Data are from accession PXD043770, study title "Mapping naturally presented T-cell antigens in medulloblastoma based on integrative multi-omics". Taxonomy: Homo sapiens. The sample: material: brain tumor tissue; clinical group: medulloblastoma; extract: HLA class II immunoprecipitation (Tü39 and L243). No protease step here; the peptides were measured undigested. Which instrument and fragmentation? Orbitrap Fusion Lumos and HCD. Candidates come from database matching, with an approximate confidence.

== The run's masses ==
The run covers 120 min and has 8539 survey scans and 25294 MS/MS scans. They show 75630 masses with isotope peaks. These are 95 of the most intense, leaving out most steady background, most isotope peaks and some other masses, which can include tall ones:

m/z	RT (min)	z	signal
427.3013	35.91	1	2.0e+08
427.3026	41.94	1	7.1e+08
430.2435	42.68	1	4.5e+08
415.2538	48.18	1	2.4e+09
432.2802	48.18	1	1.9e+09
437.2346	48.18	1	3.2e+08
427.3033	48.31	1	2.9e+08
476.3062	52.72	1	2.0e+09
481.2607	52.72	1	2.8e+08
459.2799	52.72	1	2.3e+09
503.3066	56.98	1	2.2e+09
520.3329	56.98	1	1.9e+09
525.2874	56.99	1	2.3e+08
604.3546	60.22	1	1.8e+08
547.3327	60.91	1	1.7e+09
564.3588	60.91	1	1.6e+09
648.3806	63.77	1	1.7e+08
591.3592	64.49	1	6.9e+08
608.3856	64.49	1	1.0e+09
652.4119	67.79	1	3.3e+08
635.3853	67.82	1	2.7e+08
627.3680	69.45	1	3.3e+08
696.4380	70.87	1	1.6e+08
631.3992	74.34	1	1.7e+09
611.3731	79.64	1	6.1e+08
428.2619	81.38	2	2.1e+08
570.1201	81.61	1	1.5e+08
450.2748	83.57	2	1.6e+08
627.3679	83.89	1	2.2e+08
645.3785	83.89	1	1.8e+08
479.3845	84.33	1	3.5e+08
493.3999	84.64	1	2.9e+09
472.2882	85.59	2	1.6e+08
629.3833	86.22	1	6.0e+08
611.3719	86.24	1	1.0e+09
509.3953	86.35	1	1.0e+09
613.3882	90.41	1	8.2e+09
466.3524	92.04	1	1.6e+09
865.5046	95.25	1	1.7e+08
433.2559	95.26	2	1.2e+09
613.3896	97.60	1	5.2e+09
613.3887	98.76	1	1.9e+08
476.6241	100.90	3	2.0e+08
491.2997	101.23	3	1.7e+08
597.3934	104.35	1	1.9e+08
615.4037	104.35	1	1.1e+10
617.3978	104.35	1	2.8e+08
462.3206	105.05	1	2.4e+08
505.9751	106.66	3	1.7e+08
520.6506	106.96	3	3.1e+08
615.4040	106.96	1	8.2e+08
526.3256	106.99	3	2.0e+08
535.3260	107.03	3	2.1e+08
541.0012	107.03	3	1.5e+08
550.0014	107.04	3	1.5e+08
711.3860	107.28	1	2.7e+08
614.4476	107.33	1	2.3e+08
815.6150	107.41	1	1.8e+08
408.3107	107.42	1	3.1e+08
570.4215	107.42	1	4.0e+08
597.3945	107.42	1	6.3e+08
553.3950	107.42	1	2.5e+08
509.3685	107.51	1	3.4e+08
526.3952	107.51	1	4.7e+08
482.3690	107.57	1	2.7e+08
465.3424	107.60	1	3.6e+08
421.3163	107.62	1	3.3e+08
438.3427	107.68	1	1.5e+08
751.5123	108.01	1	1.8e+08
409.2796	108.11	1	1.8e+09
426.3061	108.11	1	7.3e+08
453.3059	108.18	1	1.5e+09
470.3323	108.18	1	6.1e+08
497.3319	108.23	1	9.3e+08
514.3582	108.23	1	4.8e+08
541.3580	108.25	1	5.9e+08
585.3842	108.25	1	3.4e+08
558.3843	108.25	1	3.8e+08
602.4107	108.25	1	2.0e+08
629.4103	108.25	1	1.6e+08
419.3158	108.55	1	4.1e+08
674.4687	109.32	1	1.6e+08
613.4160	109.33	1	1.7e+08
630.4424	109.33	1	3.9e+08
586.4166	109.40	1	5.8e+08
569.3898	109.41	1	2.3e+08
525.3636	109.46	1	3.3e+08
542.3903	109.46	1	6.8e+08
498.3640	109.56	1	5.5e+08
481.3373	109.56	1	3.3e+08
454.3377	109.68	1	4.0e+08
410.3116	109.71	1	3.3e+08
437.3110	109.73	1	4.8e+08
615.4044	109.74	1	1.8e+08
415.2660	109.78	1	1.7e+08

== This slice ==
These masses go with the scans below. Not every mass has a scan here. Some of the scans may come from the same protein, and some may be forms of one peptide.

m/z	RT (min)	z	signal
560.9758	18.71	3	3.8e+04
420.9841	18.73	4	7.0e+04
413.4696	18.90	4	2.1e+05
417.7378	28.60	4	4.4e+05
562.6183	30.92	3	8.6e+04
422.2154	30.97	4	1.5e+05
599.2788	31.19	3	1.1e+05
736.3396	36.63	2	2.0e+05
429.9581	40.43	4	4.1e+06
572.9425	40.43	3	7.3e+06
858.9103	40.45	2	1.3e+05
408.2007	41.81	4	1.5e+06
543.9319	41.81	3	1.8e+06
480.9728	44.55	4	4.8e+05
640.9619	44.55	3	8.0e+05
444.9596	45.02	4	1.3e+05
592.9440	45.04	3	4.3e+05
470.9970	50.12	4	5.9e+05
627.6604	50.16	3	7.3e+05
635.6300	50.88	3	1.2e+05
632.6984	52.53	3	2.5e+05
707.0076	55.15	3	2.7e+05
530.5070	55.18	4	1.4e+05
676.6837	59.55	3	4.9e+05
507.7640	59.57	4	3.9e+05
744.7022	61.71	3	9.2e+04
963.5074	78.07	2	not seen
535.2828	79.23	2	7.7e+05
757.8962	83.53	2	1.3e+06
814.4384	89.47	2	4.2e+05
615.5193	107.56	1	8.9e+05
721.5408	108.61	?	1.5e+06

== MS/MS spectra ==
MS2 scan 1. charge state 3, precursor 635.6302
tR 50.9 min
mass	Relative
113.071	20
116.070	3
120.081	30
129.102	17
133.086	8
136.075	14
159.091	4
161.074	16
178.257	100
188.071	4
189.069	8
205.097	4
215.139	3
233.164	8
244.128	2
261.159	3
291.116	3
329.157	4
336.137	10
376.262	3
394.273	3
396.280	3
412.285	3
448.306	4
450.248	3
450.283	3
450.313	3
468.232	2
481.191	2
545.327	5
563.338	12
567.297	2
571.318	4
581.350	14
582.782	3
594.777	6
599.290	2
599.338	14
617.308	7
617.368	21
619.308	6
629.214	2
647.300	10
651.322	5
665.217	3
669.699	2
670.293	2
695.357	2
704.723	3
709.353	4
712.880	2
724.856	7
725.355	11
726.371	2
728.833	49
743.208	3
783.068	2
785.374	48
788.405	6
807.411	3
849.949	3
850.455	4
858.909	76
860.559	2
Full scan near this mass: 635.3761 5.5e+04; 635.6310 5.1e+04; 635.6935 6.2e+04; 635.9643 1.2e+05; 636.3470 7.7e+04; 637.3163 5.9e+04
Peptide: GMFLYEYARRHPDYS
P(correct): 0.90
Protein: Albumin (ALB, P02768)
Assignments: Imm-F (120.08), Imm-Y (136.08), a(2) (161.07), b(2) (189.07), FL-CO internal (233.16), FL internal (261.16), b(3) (336.14), y(4) (481.19), y(9)^2+ (582.78), y(10)^2+ (647.30), y(11)^2+ (728.83), y(12)^2+ (785.37), y(13)^2+ (858.91)

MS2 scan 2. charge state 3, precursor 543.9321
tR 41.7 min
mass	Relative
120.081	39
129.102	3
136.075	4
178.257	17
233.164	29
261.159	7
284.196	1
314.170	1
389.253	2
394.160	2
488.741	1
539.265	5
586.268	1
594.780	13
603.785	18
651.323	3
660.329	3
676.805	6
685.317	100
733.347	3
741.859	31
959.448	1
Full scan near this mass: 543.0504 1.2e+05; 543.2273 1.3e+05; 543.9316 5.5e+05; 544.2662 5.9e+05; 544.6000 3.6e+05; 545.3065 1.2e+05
Peptide: FLYEYARRHPDY
P(correct): 0.90
Protein: Albumin (ALB, P02768)
Assignments: Imm-F (120.08), Imm-Y (136.08), a(2) (233.16), b(2) (261.16), y(3) (394.16), y(8)^2+ (539.27), y(9)-H2O^2+ (594.78), y(9)^2+ (603.79), y(10)-NH3^2+ (676.81), y(10)^2+ (685.32), y(11)-NH3^2+ (733.35), y(11)^2+ (741.86)

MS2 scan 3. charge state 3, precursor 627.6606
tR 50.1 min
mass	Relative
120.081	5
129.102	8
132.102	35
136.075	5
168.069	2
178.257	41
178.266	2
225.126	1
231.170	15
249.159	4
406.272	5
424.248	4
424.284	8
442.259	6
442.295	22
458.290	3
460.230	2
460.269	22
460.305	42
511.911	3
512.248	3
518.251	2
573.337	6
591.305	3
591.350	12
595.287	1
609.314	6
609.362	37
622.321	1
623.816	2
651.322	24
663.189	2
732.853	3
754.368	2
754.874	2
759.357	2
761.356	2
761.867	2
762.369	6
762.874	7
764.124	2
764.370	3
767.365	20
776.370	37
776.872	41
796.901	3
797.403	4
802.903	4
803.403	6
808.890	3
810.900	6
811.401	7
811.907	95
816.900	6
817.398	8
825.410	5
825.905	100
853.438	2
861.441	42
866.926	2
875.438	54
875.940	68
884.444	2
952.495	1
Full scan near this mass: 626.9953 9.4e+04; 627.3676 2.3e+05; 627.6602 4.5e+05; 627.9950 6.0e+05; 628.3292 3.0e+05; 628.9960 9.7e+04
Peptide: LYEYARRHPDYSVVL
P(correct): 0.99
Protein: Albumin (ALB, P02768)
Assignments: y(1) (132.10), Imm-Y (136.08), y(2) (231.17), a(2) (249.16), b(10)^2+ (651.32), b(11)^2+ (732.85), b(12)-H2O^2+ (767.37), b(12)^2+ (776.37), b(12)^2+ iso1 (776.87), b(13)-H2O^2+ (816.90), b(13)-NH3^2+ (817.40), b(13)^2+ (825.91), b(14)-NH3^2+ (866.93), b(14)^2+ (875.44), b(14)^2+ iso1 (875.94), y(14)^2+ (884.44), b(7) (952.50)

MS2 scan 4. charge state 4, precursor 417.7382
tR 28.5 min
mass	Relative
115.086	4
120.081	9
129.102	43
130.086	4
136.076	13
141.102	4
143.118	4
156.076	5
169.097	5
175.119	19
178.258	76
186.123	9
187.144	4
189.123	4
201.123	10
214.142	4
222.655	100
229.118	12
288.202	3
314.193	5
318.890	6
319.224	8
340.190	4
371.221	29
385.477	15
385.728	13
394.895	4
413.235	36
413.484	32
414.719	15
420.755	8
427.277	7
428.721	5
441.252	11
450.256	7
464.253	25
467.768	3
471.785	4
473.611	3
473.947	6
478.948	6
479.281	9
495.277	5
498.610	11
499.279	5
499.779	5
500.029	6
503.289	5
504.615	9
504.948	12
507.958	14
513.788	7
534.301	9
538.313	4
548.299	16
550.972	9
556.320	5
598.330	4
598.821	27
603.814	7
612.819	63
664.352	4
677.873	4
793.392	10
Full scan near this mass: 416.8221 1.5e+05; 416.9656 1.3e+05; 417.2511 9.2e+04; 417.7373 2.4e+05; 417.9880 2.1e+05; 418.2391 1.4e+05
Peptide: ESIRRGEVPAELRR
P(correct): 0.99
Protein: NSFL1 cofactor p47 (NSFL1C, Q9UNZ2)
Assignments: PA-CO internal (141.10), PA internal (169.10), y(1) (175.12), SI internal (201.12), y(3)-NH3^2+ (214.14), y(3)^2+ (222.66), EV internal (229.12), y(2)-NH3 (314.19), y(6)^2+ (371.22), y(13)^4+ (385.48), y(13)^4+ iso1 (385.73), y(10)^3+ (394.90), precursor-H2O^4+ (413.24), precursor-NH3^4+ (413.48), b(7)^2+ (414.72), y(7)^2+ (420.76), y(3)-NH3 (427.28), b(8)^2+ (464.25), b(13)^3+ (498.61), y(9)^2+ (513.79), b(10)^2+ (548.30), y(4)-NH3 (556.32), b(11)-H2O^2+ (603.81), b(11)^2+ (612.82)

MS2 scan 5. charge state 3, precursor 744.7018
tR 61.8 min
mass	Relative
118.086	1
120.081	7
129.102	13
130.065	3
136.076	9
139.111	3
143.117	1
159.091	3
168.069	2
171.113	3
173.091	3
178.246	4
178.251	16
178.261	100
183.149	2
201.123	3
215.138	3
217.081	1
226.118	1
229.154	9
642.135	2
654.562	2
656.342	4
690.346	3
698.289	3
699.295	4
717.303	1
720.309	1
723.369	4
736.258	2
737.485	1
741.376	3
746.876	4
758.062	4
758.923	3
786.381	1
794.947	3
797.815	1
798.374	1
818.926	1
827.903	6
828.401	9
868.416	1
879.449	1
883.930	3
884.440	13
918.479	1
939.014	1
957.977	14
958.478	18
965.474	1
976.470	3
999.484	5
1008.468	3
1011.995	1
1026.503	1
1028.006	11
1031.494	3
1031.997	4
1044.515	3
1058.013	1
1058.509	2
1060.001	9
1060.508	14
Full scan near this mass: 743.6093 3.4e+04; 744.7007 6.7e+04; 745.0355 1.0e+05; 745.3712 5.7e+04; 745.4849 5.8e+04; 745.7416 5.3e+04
Peptide: LGM(ox)FLYEYARRHPDYSVV
P(correct): 0.90
Protein: Albumin (ALB, P02768)
Assignments: y(1) (118.09), Imm-F (120.08), Imm-Y (136.08), a(2) (143.12), b(2) (171.11), precursor-CH4SO^3+ (723.37), y(7)-H2O (798.37), y(13)^2+ (827.90), y(13)^2+ iso1 (828.40), y(14)^2+ (884.44), y(15)^2+ (957.98), y(15)^2+ iso1 (958.48), b(16)^2+ (1008.47), y(17)-CH4SO^2+ (1028.01), y(16)^2+ (1031.49), y(16)^2+ iso1 (1032.00), b(17)^2+ (1058.01), b(17)^2+ iso1 (1058.51), y(17)^2+ (1060.00), y(17)^2+ iso1 (1060.51)

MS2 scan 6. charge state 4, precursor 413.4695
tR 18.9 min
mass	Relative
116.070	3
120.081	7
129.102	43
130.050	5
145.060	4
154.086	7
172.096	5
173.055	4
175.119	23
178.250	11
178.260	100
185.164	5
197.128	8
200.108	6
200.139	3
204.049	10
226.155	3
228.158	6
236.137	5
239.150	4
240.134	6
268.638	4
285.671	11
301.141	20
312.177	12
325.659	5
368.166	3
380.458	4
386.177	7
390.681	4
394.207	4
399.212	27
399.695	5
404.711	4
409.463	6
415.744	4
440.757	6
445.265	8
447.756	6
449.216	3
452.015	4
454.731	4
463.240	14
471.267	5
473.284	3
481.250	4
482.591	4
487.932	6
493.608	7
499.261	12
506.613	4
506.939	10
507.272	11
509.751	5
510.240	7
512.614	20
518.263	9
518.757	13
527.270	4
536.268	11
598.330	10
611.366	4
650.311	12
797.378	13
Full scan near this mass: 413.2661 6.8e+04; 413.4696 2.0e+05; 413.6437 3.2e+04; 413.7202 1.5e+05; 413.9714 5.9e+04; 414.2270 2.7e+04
Peptide: DGGRLVQKFNHSHR
P(correct): 0.99
Protein: NSFL1 cofactor p47 (NSFL1C, Q9UNZ2)
Assignments: Imm-F (120.08), a(2) (145.06), b(2) (173.06), y(1) (175.12), y(3)^2+ (200.11), y(4)^2+ (268.64), y(2) (312.18), y(5)^2+ (325.66), b(4)-H2O (368.17), b(4) (386.18), y(6)-NH3^2+ (390.68), y(3) (399.21), y(7)-NH3^2+ (454.73), y(7)^2+ (463.24), a(5) (471.27), b(5)-H2O (481.25), y(12)^3+ (493.61), b(5) (499.26), y(13)^3+ (512.61), y(8)-NH3^2+ (518.76), y(8)^2+ (527.27), y(4) (536.27), b(6) (598.33), y(5) (650.31), y(6) (797.38)

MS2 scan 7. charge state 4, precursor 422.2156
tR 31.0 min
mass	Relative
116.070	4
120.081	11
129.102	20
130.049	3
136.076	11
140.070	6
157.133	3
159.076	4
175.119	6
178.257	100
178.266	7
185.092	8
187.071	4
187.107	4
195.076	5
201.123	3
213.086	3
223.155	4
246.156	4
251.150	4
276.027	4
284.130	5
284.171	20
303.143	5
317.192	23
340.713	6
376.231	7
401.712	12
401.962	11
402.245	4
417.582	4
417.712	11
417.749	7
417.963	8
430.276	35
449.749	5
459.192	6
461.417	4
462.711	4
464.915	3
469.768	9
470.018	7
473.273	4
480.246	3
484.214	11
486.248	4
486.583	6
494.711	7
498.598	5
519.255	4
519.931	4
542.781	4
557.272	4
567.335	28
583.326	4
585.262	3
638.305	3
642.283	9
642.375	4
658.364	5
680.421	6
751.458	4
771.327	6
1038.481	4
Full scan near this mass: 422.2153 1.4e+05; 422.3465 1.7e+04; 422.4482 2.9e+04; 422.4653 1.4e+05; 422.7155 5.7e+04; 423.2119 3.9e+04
Peptide: QTDRTGEM(ox)ALHLAAR
P(correct): 0.99
Protein: Neurogenic locus notch homolog protein 2 (NOTCH2, Q04721)
Assignments: TG internal (159.08), y(1) (175.12), GE internal (187.07), b(2)-NH3 (213.09), LH-CO internal (223.16), y(2) (246.16), LH internal (251.15), y(5)^2+ (284.17), y(3) (317.19), y(6)^2+ (340.71), y(7)^2+ (376.23), precursor-H2O^4+ (417.71), y(8)-CH4SO^2+ (417.75), precursor-H2O^4+ iso1 (417.96), y(4) (430.28), y(8)^2+ (449.75), b(8)-H2O^2+ (459.19), b(4)-NH3 (484.21), y(13)^3+ (486.25), y(13)^3+ iso1 (486.58), b(9)-H2O^2+ (494.71), y(14)^3+ (519.93), y(10)^2+ (542.78), y(5) (567.34), b(5)-NH3 (585.26), b(6)-NH3 (642.28), y(6) (680.42), y(7) (751.46), b(7)-NH3 (771.33)

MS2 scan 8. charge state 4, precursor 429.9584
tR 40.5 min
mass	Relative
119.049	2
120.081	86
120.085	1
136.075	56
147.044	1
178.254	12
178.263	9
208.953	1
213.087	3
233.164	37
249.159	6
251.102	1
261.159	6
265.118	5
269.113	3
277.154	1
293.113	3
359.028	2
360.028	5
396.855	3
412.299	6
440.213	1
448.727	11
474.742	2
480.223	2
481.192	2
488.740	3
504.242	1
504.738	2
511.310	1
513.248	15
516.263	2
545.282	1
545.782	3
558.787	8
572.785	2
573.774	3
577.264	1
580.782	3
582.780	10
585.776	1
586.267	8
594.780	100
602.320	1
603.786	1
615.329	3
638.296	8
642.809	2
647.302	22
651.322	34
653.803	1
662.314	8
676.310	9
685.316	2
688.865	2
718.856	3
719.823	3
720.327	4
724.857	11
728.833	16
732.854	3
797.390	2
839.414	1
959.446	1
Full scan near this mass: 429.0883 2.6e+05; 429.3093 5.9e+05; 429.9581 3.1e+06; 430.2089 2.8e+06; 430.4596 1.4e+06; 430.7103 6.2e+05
Against scan 2, this peptide measures about 87.03 Da heavier. The peaks in common include scan 2's b(2). Shifted by that mass, divided by the ion's charge: that scan's y(3) to 481.19 (y(4) here), y(8)^2+ to 582.78 (y(9)^2+ here), y(9)^2+ to 647.30 (y(10)^2+ here), y(10)^2+ to 728.83 (y(11)^2+ here).
Peptide: FLYEYARRHPDYS
P(correct): 0.90
Protein: Albumin (ALB, P02768)
Assignments: Imm-F (120.08), Imm-Y (136.08), PD internal (213.09), a(2) (233.16), LY-CO internal (249.16), y(2)-H2O (251.10), b(2) (261.16), YE-CO internal (265.12), y(2) (269.11), LY internal (277.15), YE internal (293.11), y(4) (481.19), y(9)-H2O^2+ (573.77), y(9)^2+ (582.78), y(10)-H2O^2+ (638.30), y(10)^2+ (647.30), y(11)-H2O^2+ (719.82), y(11)-NH3^2+ (720.33), b(11)^2+ (724.86), y(11)^2+ (728.83), b(12)-H2O^2+ (797.39)

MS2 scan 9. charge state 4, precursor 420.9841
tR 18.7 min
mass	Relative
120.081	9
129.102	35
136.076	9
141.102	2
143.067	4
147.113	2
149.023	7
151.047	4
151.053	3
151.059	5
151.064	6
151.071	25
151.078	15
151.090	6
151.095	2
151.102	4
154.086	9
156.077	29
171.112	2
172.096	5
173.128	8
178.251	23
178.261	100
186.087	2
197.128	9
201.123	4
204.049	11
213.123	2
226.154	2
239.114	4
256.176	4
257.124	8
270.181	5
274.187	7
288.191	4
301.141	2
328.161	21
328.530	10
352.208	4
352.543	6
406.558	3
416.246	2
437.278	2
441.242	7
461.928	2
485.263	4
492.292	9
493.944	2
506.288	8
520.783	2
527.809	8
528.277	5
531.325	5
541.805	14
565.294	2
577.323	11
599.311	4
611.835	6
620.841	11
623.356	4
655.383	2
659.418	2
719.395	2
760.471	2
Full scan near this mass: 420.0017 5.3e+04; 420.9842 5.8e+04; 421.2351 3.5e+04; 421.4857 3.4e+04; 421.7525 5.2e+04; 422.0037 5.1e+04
Peptide: GQNKRKGEIAASIATH
P(correct): 0.99
Protein: Protein SCO1 homolog, mitochondrial (SCO1, O75880)
Assignments: y(1) (156.08), b(2) (186.09), y(2)-H2O (239.11), y(2) (257.12), y(3) (328.16), y(4) (441.24), b(9)^2+ (506.29), y(5) (528.28), b(10)^2+ (541.81), b(11)^2+ (577.32), y(6) (599.31), b(12)-H2O^2+ (611.84), b(12)^2+ (620.84)

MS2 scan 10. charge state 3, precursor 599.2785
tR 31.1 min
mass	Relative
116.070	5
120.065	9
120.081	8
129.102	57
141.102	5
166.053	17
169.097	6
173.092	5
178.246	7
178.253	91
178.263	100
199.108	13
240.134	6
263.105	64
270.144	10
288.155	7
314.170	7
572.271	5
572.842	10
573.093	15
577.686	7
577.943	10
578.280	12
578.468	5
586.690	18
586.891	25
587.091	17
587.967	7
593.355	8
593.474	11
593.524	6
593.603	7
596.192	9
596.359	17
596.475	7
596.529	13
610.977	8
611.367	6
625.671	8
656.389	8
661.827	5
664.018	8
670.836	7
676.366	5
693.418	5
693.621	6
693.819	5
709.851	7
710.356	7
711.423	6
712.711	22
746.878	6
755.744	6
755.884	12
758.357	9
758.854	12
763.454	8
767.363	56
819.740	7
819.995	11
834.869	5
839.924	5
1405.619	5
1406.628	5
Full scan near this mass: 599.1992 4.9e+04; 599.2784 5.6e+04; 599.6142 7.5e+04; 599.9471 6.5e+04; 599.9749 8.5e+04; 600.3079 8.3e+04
Peptide: KAFYKSFSKESDDPM(ox)
P(correct): 0.60
Protein: Endoplasmin (HSP90B1, P14625), if the peptide is right
Assignments: Imm-F (120.08), y(1) (166.05), y(2)-CH4SO (199.11), y(2) (263.11), precursor-CH4SO^3+ (577.94), precursor-CH4SO^3+ iso1 (578.28), precursor-NH3^3+ (593.60), b(12)^2+ (709.85), b(12)^2+ iso1 (710.36), b(13)-H2O^2+ (758.36), b(13)-NH3^2+ (758.85), b(13)^2+ (767.36)

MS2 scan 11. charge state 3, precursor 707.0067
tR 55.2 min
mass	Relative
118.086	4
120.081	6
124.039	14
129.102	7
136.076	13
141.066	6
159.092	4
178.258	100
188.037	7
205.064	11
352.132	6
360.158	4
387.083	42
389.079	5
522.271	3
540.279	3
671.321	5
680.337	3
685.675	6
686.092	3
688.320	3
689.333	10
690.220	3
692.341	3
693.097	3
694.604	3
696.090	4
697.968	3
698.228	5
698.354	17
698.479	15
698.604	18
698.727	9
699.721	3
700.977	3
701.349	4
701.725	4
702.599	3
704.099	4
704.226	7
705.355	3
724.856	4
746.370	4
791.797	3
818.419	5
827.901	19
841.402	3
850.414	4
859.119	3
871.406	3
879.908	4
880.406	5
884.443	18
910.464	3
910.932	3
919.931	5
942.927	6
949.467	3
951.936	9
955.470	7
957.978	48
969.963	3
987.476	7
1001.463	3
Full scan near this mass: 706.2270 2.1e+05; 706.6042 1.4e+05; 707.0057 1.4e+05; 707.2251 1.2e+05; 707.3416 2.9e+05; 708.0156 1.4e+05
Compared with scan 5, the neutral mass is about 113.09 Da lighter. Shared peaks include that scan's y(1), y(13)^2+, y(14)^2+ and y(15)^2+. Shifted by that mass, divided by the ion's charge: that scan's b(16)^2+ to 951.94 (b(15)^2+ here), b(17)^2+ to 1001.46 (b(16)^2+ here).
Peptide: GM(ox)FLYEYARRHPDYSVV
P(correct): 0.90
Protein: Albumin (ALB, P02768)
Assignments: y(1) (118.09), Imm-F (120.08), Imm-Y (136.08), b(2)-CH4SO (141.07), b(2) (205.06), b(3) (352.13), precursor-CH4SO^3+ (685.68), y(12)^2+ (746.37), y(13)^2+ (827.90), y(14)^2+ (884.44), b(15)-H2O^2+ (942.93), y(15)-NH3^2+ (949.47), b(15)^2+ (951.94), y(8)-NH3 (955.47), y(15)^2+ (957.98), b(16)^2+ (1001.46)

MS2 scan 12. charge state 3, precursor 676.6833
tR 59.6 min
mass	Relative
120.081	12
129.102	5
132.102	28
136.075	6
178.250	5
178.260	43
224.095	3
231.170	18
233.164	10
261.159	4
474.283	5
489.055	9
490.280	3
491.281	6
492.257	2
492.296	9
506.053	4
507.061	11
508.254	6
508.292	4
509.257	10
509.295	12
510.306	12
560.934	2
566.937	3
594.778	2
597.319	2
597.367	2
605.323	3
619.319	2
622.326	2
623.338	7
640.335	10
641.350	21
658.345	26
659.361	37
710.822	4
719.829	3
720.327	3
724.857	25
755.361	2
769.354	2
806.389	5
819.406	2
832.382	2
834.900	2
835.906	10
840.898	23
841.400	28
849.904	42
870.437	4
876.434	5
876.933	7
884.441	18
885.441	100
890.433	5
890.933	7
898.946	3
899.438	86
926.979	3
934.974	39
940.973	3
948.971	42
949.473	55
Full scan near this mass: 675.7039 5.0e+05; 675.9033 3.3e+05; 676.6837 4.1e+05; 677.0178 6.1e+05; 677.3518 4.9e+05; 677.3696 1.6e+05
Against scan 3, the neutral mass is about 147.07 Da heavier. Recurring here: that scan's y(1), y(2) and y(14)^2+. Shifted by that mass, divided by the ion's charge: scan 3's b(10)^2+ to 724.86 (b(11)^2+ here), b(11)^2+ to 806.39 (b(12)^2+ here), b(12)^2+ to 849.90 (b(13)^2+ here), b(13)^2+ to 899.44 (b(14)^2+ here), b(14)^2+ to 948.97 (b(15)^2+ here).
Peptide: FLYEYARRHPDYSVVL
P(correct): 0.90
Protein: Albumin (ALB, P02768)
Assignments: Imm-F (120.08), y(1) (132.10), Imm-Y (136.08), y(2) (231.17), a(2) (233.16), b(2) (261.16), b(11)^2+ (724.86), b(6)-H2O (769.35), b(12)^2+ (806.39), b(13)-H2O^2+ (840.90), b(13)-H2O^2+ iso1 (841.40), b(13)^2+ (849.90), y(14)^2+ (884.44), b(14)-H2O^2+ (890.43), b(14)-H2O^2+ iso1 (890.93), b(14)^2+ (899.44), b(15)^2+ (948.97), b(15)^2+ iso1 (949.47)

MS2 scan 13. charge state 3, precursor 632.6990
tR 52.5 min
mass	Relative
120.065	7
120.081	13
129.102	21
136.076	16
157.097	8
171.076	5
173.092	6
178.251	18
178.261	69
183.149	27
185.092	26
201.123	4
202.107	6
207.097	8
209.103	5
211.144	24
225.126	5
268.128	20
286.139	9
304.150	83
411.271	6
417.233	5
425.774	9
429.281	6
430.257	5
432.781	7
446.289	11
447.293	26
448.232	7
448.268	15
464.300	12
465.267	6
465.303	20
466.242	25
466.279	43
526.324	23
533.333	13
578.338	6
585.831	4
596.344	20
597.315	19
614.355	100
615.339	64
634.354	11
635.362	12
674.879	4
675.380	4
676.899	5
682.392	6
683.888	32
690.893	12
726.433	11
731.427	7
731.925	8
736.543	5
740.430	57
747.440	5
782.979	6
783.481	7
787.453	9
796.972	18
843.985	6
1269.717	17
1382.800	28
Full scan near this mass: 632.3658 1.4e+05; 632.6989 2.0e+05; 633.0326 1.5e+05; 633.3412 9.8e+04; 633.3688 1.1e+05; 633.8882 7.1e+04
Peptide: LPPSGRITKTESLVIPST
P(correct): 0.90
Protein: Phosphofurin acidic cluster sorting protein 2 (PACS2, Q86VP3)
Assignments: y(1) (120.07), a(2) (183.15), y(2) (207.10), b(2) (211.14), y(3)-H2O (286.14), y(3) (304.15), y(4) (417.23), b(12)^2+ (634.35), b(13)^2+ (690.89), b(14)-H2O^2+ (731.43), b(14)-H2O^2+ iso1 (731.93), b(14)^2+ (740.43), b(15)^2+ (796.97)

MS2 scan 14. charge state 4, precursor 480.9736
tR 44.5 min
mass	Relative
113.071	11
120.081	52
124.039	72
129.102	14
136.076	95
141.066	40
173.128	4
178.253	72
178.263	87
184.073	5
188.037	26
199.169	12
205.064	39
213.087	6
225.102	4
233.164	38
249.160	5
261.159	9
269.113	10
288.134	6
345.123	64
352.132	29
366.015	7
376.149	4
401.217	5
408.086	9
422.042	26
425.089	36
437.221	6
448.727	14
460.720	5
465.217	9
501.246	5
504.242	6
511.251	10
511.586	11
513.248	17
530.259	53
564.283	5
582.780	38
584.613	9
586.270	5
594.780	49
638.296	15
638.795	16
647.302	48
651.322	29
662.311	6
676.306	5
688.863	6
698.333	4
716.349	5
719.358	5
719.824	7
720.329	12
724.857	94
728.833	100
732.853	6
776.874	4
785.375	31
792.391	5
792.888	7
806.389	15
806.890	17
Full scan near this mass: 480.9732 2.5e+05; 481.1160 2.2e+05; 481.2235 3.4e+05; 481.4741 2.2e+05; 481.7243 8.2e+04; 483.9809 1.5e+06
Relative to scan 1, the neutral mass is about 16.00 Da heavier. Recurring here: that scan's y(9)^2+, y(10)^2+, y(11)^2+ and y(12)^2+. Moved by the same mass: that scan's b(2) to 205.06, b(3) to 352.13.
Peptide: GM(ox)FLYEYARRHPDYS
P(correct): 0.99
Protein: Albumin (ALB, P02768)
Assignments: Imm-F (120.08), Imm-Y (136.08), b(2)-CH4SO (141.07), b(2) (205.06), y(2) (269.11), b(3)-CH4SO (288.13), b(3) (352.13), PDY internal (376.15), b(4)-CH4SO (401.22), a(4) (437.22), b(4) (465.22), y(8)^2+ (501.25), b(12)^3+ (513.25), b(5)-CH4SO (564.28), y(9)^2+ (582.78), y(10)-H2O^2+ (638.30), y(10)-H2O^2+ iso1 (638.80), y(10)^2+ (647.30), y(11)-H2O^2+ (719.82), y(11)-H2O^2+ iso1 (720.33), y(11)^2+ (728.83), y(12)^2+ (785.38)

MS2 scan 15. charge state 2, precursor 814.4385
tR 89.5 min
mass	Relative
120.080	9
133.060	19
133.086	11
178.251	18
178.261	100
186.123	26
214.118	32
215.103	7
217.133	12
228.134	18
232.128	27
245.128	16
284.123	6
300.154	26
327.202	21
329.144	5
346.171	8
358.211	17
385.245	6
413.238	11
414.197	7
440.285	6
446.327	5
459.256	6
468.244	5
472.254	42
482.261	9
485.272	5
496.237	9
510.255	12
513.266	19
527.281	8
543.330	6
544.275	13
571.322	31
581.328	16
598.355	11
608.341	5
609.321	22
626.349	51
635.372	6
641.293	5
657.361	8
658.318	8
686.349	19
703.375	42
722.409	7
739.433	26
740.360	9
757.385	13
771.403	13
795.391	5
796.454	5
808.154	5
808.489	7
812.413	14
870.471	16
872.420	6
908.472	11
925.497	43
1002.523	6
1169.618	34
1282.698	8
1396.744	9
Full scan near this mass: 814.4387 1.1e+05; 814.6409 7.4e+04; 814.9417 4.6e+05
Peptide: LGEINVIGEPFLNVN
P(correct): 0.99
Protein: DNA replication licensing factor MCM4 (MCM4, P33991)
Assignments: Imm-F (120.08), y(1) (133.06), y(2)-H2O (214.12), y(2)-NH3 (215.10), PF-CO internal (217.13), IN internal (228.13), y(2) (232.13), PF internal (245.13), GEP internal (284.12), b(3) (300.15), INV internal (327.20), y(3)-NH3 (329.14), y(3) (346.17), PFL internal (358.21), a(4) (385.25), b(4) (413.24), GEIN internal (414.20), INVI internal (440.29), y(4) (459.26), PFLN internal (472.25), b(5)-NH3 (510.26), b(5) (527.28), PFLNV internal (571.32), a(6) (598.36), b(6)-H2O (608.34), b(6)-NH3 (609.32), b(6) (626.35), y(6)-NH3 (686.35), y(6) (703.38), b(7)-NH3 (722.41), b(7) (739.43), b(8) (796.45), y(8)-NH3 (872.42), b(9)-NH3 (908.47), b(9) (925.50), y(9) (1002.52), b(11) (1169.62), b(12) (1282.70), b(13) (1396.74)

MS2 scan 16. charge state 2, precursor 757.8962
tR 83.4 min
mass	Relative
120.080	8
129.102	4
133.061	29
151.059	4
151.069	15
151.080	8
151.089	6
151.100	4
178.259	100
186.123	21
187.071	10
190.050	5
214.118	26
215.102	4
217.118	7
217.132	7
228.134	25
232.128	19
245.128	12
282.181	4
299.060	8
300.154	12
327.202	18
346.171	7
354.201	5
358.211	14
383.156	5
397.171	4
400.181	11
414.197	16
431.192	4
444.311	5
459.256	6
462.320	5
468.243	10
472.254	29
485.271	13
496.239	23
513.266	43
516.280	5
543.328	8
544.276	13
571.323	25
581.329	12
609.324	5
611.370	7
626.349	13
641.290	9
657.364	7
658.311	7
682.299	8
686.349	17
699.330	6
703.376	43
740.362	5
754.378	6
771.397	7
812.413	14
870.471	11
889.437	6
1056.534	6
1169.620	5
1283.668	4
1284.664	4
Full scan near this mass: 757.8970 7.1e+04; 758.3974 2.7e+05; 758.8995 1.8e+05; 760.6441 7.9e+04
Relative to scan 15, this peptide measures about 113.08 Da lighter. Shared peaks include that scan's y(1), y(2), y(3), y(4) and y(6). Shifted by that mass: that scan's b(3) to 187.07 (b(2) here), b(4) to 300.15 (b(3) here), b(5) to 414.20 (b(4) here), b(6) to 513.27 (b(5) here), b(7) to 626.35 (b(6) here).
Peptide: GEINVIGEPFLNVN
P(correct): 0.99
Protein: DNA replication licensing factor MCM4 (MCM4, P33991)
Assignments: Imm-F (120.08), y(1) (133.06), b(2) (187.07), y(2)-H2O (214.12), y(2)-NH3 (215.10), y(2) (232.13), b(3) (300.15), INV internal (327.20), y(3) (346.17), PFL internal (358.21), b(4)-NH3 (397.17), b(4) (414.20), GEPF internal (431.19), y(4) (459.26), PFLN internal (472.25), a(5) (485.27), b(5)-NH3 (496.24), b(5) (513.27), PFLNV internal (571.32), b(6)-NH3 (609.32), b(6) (626.35), y(6)-NH3 (686.35), y(6) (703.38), b(8) (812.41), y(8) (889.44), b(10) (1056.53), b(11) (1169.62), b(12) (1283.67), b(12) iso1 (1284.66)

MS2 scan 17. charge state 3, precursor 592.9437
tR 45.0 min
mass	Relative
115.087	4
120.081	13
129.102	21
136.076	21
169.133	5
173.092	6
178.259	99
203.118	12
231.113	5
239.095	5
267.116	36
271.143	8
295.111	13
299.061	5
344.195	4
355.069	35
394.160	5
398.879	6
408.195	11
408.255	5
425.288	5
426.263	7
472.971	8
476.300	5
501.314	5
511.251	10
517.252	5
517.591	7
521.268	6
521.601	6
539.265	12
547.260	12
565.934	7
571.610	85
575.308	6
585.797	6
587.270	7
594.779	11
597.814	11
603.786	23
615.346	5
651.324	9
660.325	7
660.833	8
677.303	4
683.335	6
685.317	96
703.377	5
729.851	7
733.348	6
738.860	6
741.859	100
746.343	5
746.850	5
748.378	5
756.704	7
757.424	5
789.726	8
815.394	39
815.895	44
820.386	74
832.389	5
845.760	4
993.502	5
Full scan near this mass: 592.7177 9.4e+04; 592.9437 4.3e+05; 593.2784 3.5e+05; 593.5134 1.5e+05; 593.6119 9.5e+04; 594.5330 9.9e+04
Relative to scan 2, this peptide measures about 147.03 Da heavier. The peaks in common include scan 2's y(3), y(8)^2+, y(9)^2+, y(10)^2+ and y(11)^2+. Moved by the same mass: that scan's b(2) to 408.20 (b(3) here).
Peptide: M(ox)FLYEYARRHPDY
P(correct): 0.99
Protein: Albumin (ALB, P02768)
Assignments: Imm-F (120.08), Imm-Y (136.08), b(2)-CH4SO (231.11), a(2) (267.12), b(2) (295.11), b(3)-CH4SO (344.20), y(3) (394.16), b(3) (408.20), y(8)^2+ (539.27), precursor-CH4SO^3+ (571.61), precursor-NH3^3+ (587.27), y(9)-H2O^2+ (594.78), y(9)^2+ (603.79), b(10)-H2O^2+ (683.34), y(10)^2+ (685.32), y(11)-NH3^2+ (733.35), y(11)^2+ (741.86), y(12)^2+ (815.39), y(12)^2+ iso1 (815.90)

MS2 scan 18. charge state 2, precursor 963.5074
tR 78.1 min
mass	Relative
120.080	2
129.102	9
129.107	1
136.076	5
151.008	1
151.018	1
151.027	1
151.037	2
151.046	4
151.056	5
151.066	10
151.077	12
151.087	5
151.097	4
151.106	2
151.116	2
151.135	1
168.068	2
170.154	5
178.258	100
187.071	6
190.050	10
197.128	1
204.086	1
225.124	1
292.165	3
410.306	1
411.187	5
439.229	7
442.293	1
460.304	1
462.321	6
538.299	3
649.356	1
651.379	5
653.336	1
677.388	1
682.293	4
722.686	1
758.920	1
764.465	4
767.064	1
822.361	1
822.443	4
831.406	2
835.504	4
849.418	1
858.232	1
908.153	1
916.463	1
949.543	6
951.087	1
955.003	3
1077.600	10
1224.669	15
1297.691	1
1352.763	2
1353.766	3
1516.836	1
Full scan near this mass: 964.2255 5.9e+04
Peptide: (pyro)-QLGEYKFQNALLVRYT
P(correct): 0.99
Protein: Albumin (ALB, P02768)
Assignments: Imm-F (120.08), Imm-Y (136.08), a(2) (197.13), b(2) (225.12), b(4) (411.19), y(3) (439.23), y(4) (538.30), y(5) (651.38), y(6) (764.47), b(14)^2+ (822.44), b(7)-H2O (831.41), y(7) (835.50), b(7) (849.42), y(8) (949.54), precursor-NH3^2+ (955.00), y(9) (1077.60), y(10) (1224.67), y(11) (1352.76)

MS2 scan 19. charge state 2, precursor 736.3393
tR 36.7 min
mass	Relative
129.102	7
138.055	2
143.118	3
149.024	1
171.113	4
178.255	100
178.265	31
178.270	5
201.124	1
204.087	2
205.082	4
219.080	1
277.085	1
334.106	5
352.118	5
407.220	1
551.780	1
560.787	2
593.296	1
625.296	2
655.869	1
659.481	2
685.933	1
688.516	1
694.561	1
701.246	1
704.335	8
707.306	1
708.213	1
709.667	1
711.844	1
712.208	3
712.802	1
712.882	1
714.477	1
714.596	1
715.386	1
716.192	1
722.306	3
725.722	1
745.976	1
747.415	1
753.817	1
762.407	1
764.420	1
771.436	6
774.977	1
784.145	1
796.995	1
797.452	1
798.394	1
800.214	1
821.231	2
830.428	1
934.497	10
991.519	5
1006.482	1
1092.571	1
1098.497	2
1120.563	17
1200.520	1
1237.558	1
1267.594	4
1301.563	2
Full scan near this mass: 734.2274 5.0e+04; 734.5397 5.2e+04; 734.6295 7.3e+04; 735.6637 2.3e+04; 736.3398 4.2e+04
Peptide: VATLRETYGEM(ox)AD
P(correct): 0.99
Protein: Albumin (ALB, P02768)
Assignments: a(2) (143.12), b(2) (171.11), y(2) (205.08), y(3)-H2O (334.11), y(3) (352.12), b(10)-H2O^2+ (551.78), b(10)^2+ (560.79), b(11)-H2O^2+ (625.30), y(6) (701.25), b(7) (771.44), b(8) (934.50), b(9) (991.52), a(10) (1092.57), b(10) (1120.56), y(10) (1200.52), b(11) (1267.59), y(11) (1301.56)

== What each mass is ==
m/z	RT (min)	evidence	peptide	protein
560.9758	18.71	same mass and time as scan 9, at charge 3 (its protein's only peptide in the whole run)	GQNKRKGEIAASIATH	SCO1 (rests on one peptide)
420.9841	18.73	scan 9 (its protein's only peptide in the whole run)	GQNKRKGEIAASIATH	SCO1 (rests on one peptide)
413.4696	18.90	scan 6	DGGRLVQKFNHSHR	NSFL1C
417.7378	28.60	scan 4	ESIRRGEVPAELRR	NSFL1C
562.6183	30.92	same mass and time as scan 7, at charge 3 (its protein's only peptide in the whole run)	QTDRTGEM(ox)ALHLAAR	NOTCH2 (rests on one peptide)
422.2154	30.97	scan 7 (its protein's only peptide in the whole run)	QTDRTGEM(ox)ALHLAAR	NOTCH2 (rests on one peptide)
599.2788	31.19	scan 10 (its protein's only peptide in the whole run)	KAFYKSFSKESDDPM(ox) (uncertain)	HSP90B1, if the peptide is right (rests on one peptide)
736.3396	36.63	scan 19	VATLRETYGEM(ox)AD	ALB
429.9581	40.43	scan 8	FLYEYARRHPDYS	ALB
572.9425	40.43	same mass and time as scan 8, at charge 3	FLYEYARRHPDYS	ALB
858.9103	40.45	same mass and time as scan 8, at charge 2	FLYEYARRHPDYS	ALB
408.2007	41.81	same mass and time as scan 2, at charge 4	FLYEYARRHPDY	ALB
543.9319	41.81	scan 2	FLYEYARRHPDY	ALB
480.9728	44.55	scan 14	GM(ox)FLYEYARRHPDYS	ALB
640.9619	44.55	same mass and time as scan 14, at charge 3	GM(ox)FLYEYARRHPDYS	ALB
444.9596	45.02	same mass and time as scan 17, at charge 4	M(ox)FLYEYARRHPDY	ALB
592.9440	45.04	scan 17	M(ox)FLYEYARRHPDY	ALB
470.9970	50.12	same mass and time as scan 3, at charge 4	LYEYARRHPDYSVVL	ALB
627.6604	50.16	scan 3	LYEYARRHPDYSVVL	ALB
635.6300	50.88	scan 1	GMFLYEYARRHPDYS	ALB
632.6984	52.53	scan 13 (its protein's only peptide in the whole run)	LPPSGRITKTESLVIPST	PACS2 (rests on one peptide)
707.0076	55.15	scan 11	GM(ox)FLYEYARRHPDYSVV	ALB
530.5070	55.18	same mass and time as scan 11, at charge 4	GM(ox)FLYEYARRHPDYSVV	ALB
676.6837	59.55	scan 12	FLYEYARRHPDYSVVL	ALB
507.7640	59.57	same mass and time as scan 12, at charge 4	FLYEYARRHPDYSVVL	ALB
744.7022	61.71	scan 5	LGM(ox)FLYEYARRHPDYSVV	ALB
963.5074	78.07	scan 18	(pyro)-QLGEYKFQNALLVRYT	ALB
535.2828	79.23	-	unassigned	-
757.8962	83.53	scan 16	GEINVIGEPFLNVN	MCM4
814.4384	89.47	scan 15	LGEINVIGEPFLNVN	MCM4
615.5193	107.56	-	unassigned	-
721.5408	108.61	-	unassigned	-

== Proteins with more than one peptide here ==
- Scans 1, 2, 3, 5, 8, 11, 12, 14, 17, 18 and 19: 10 peptides of Albumin (ALB, P02768). These scans cover residues 101-113, 351-369 and 421-436 of its 609 residues.
- Scans 4 and 6: 2 peptides of NSFL1 cofactor p47 (NSFL1C, Q9UNZ2). These scans cover residues 211-224 and 304-317 of its 370 residues.
- Scans 15 and 16: 2 peptides of DNA replication licensing factor MCM4 (MCM4, P33991). These scans cover residues 197-211 of its 863 residues.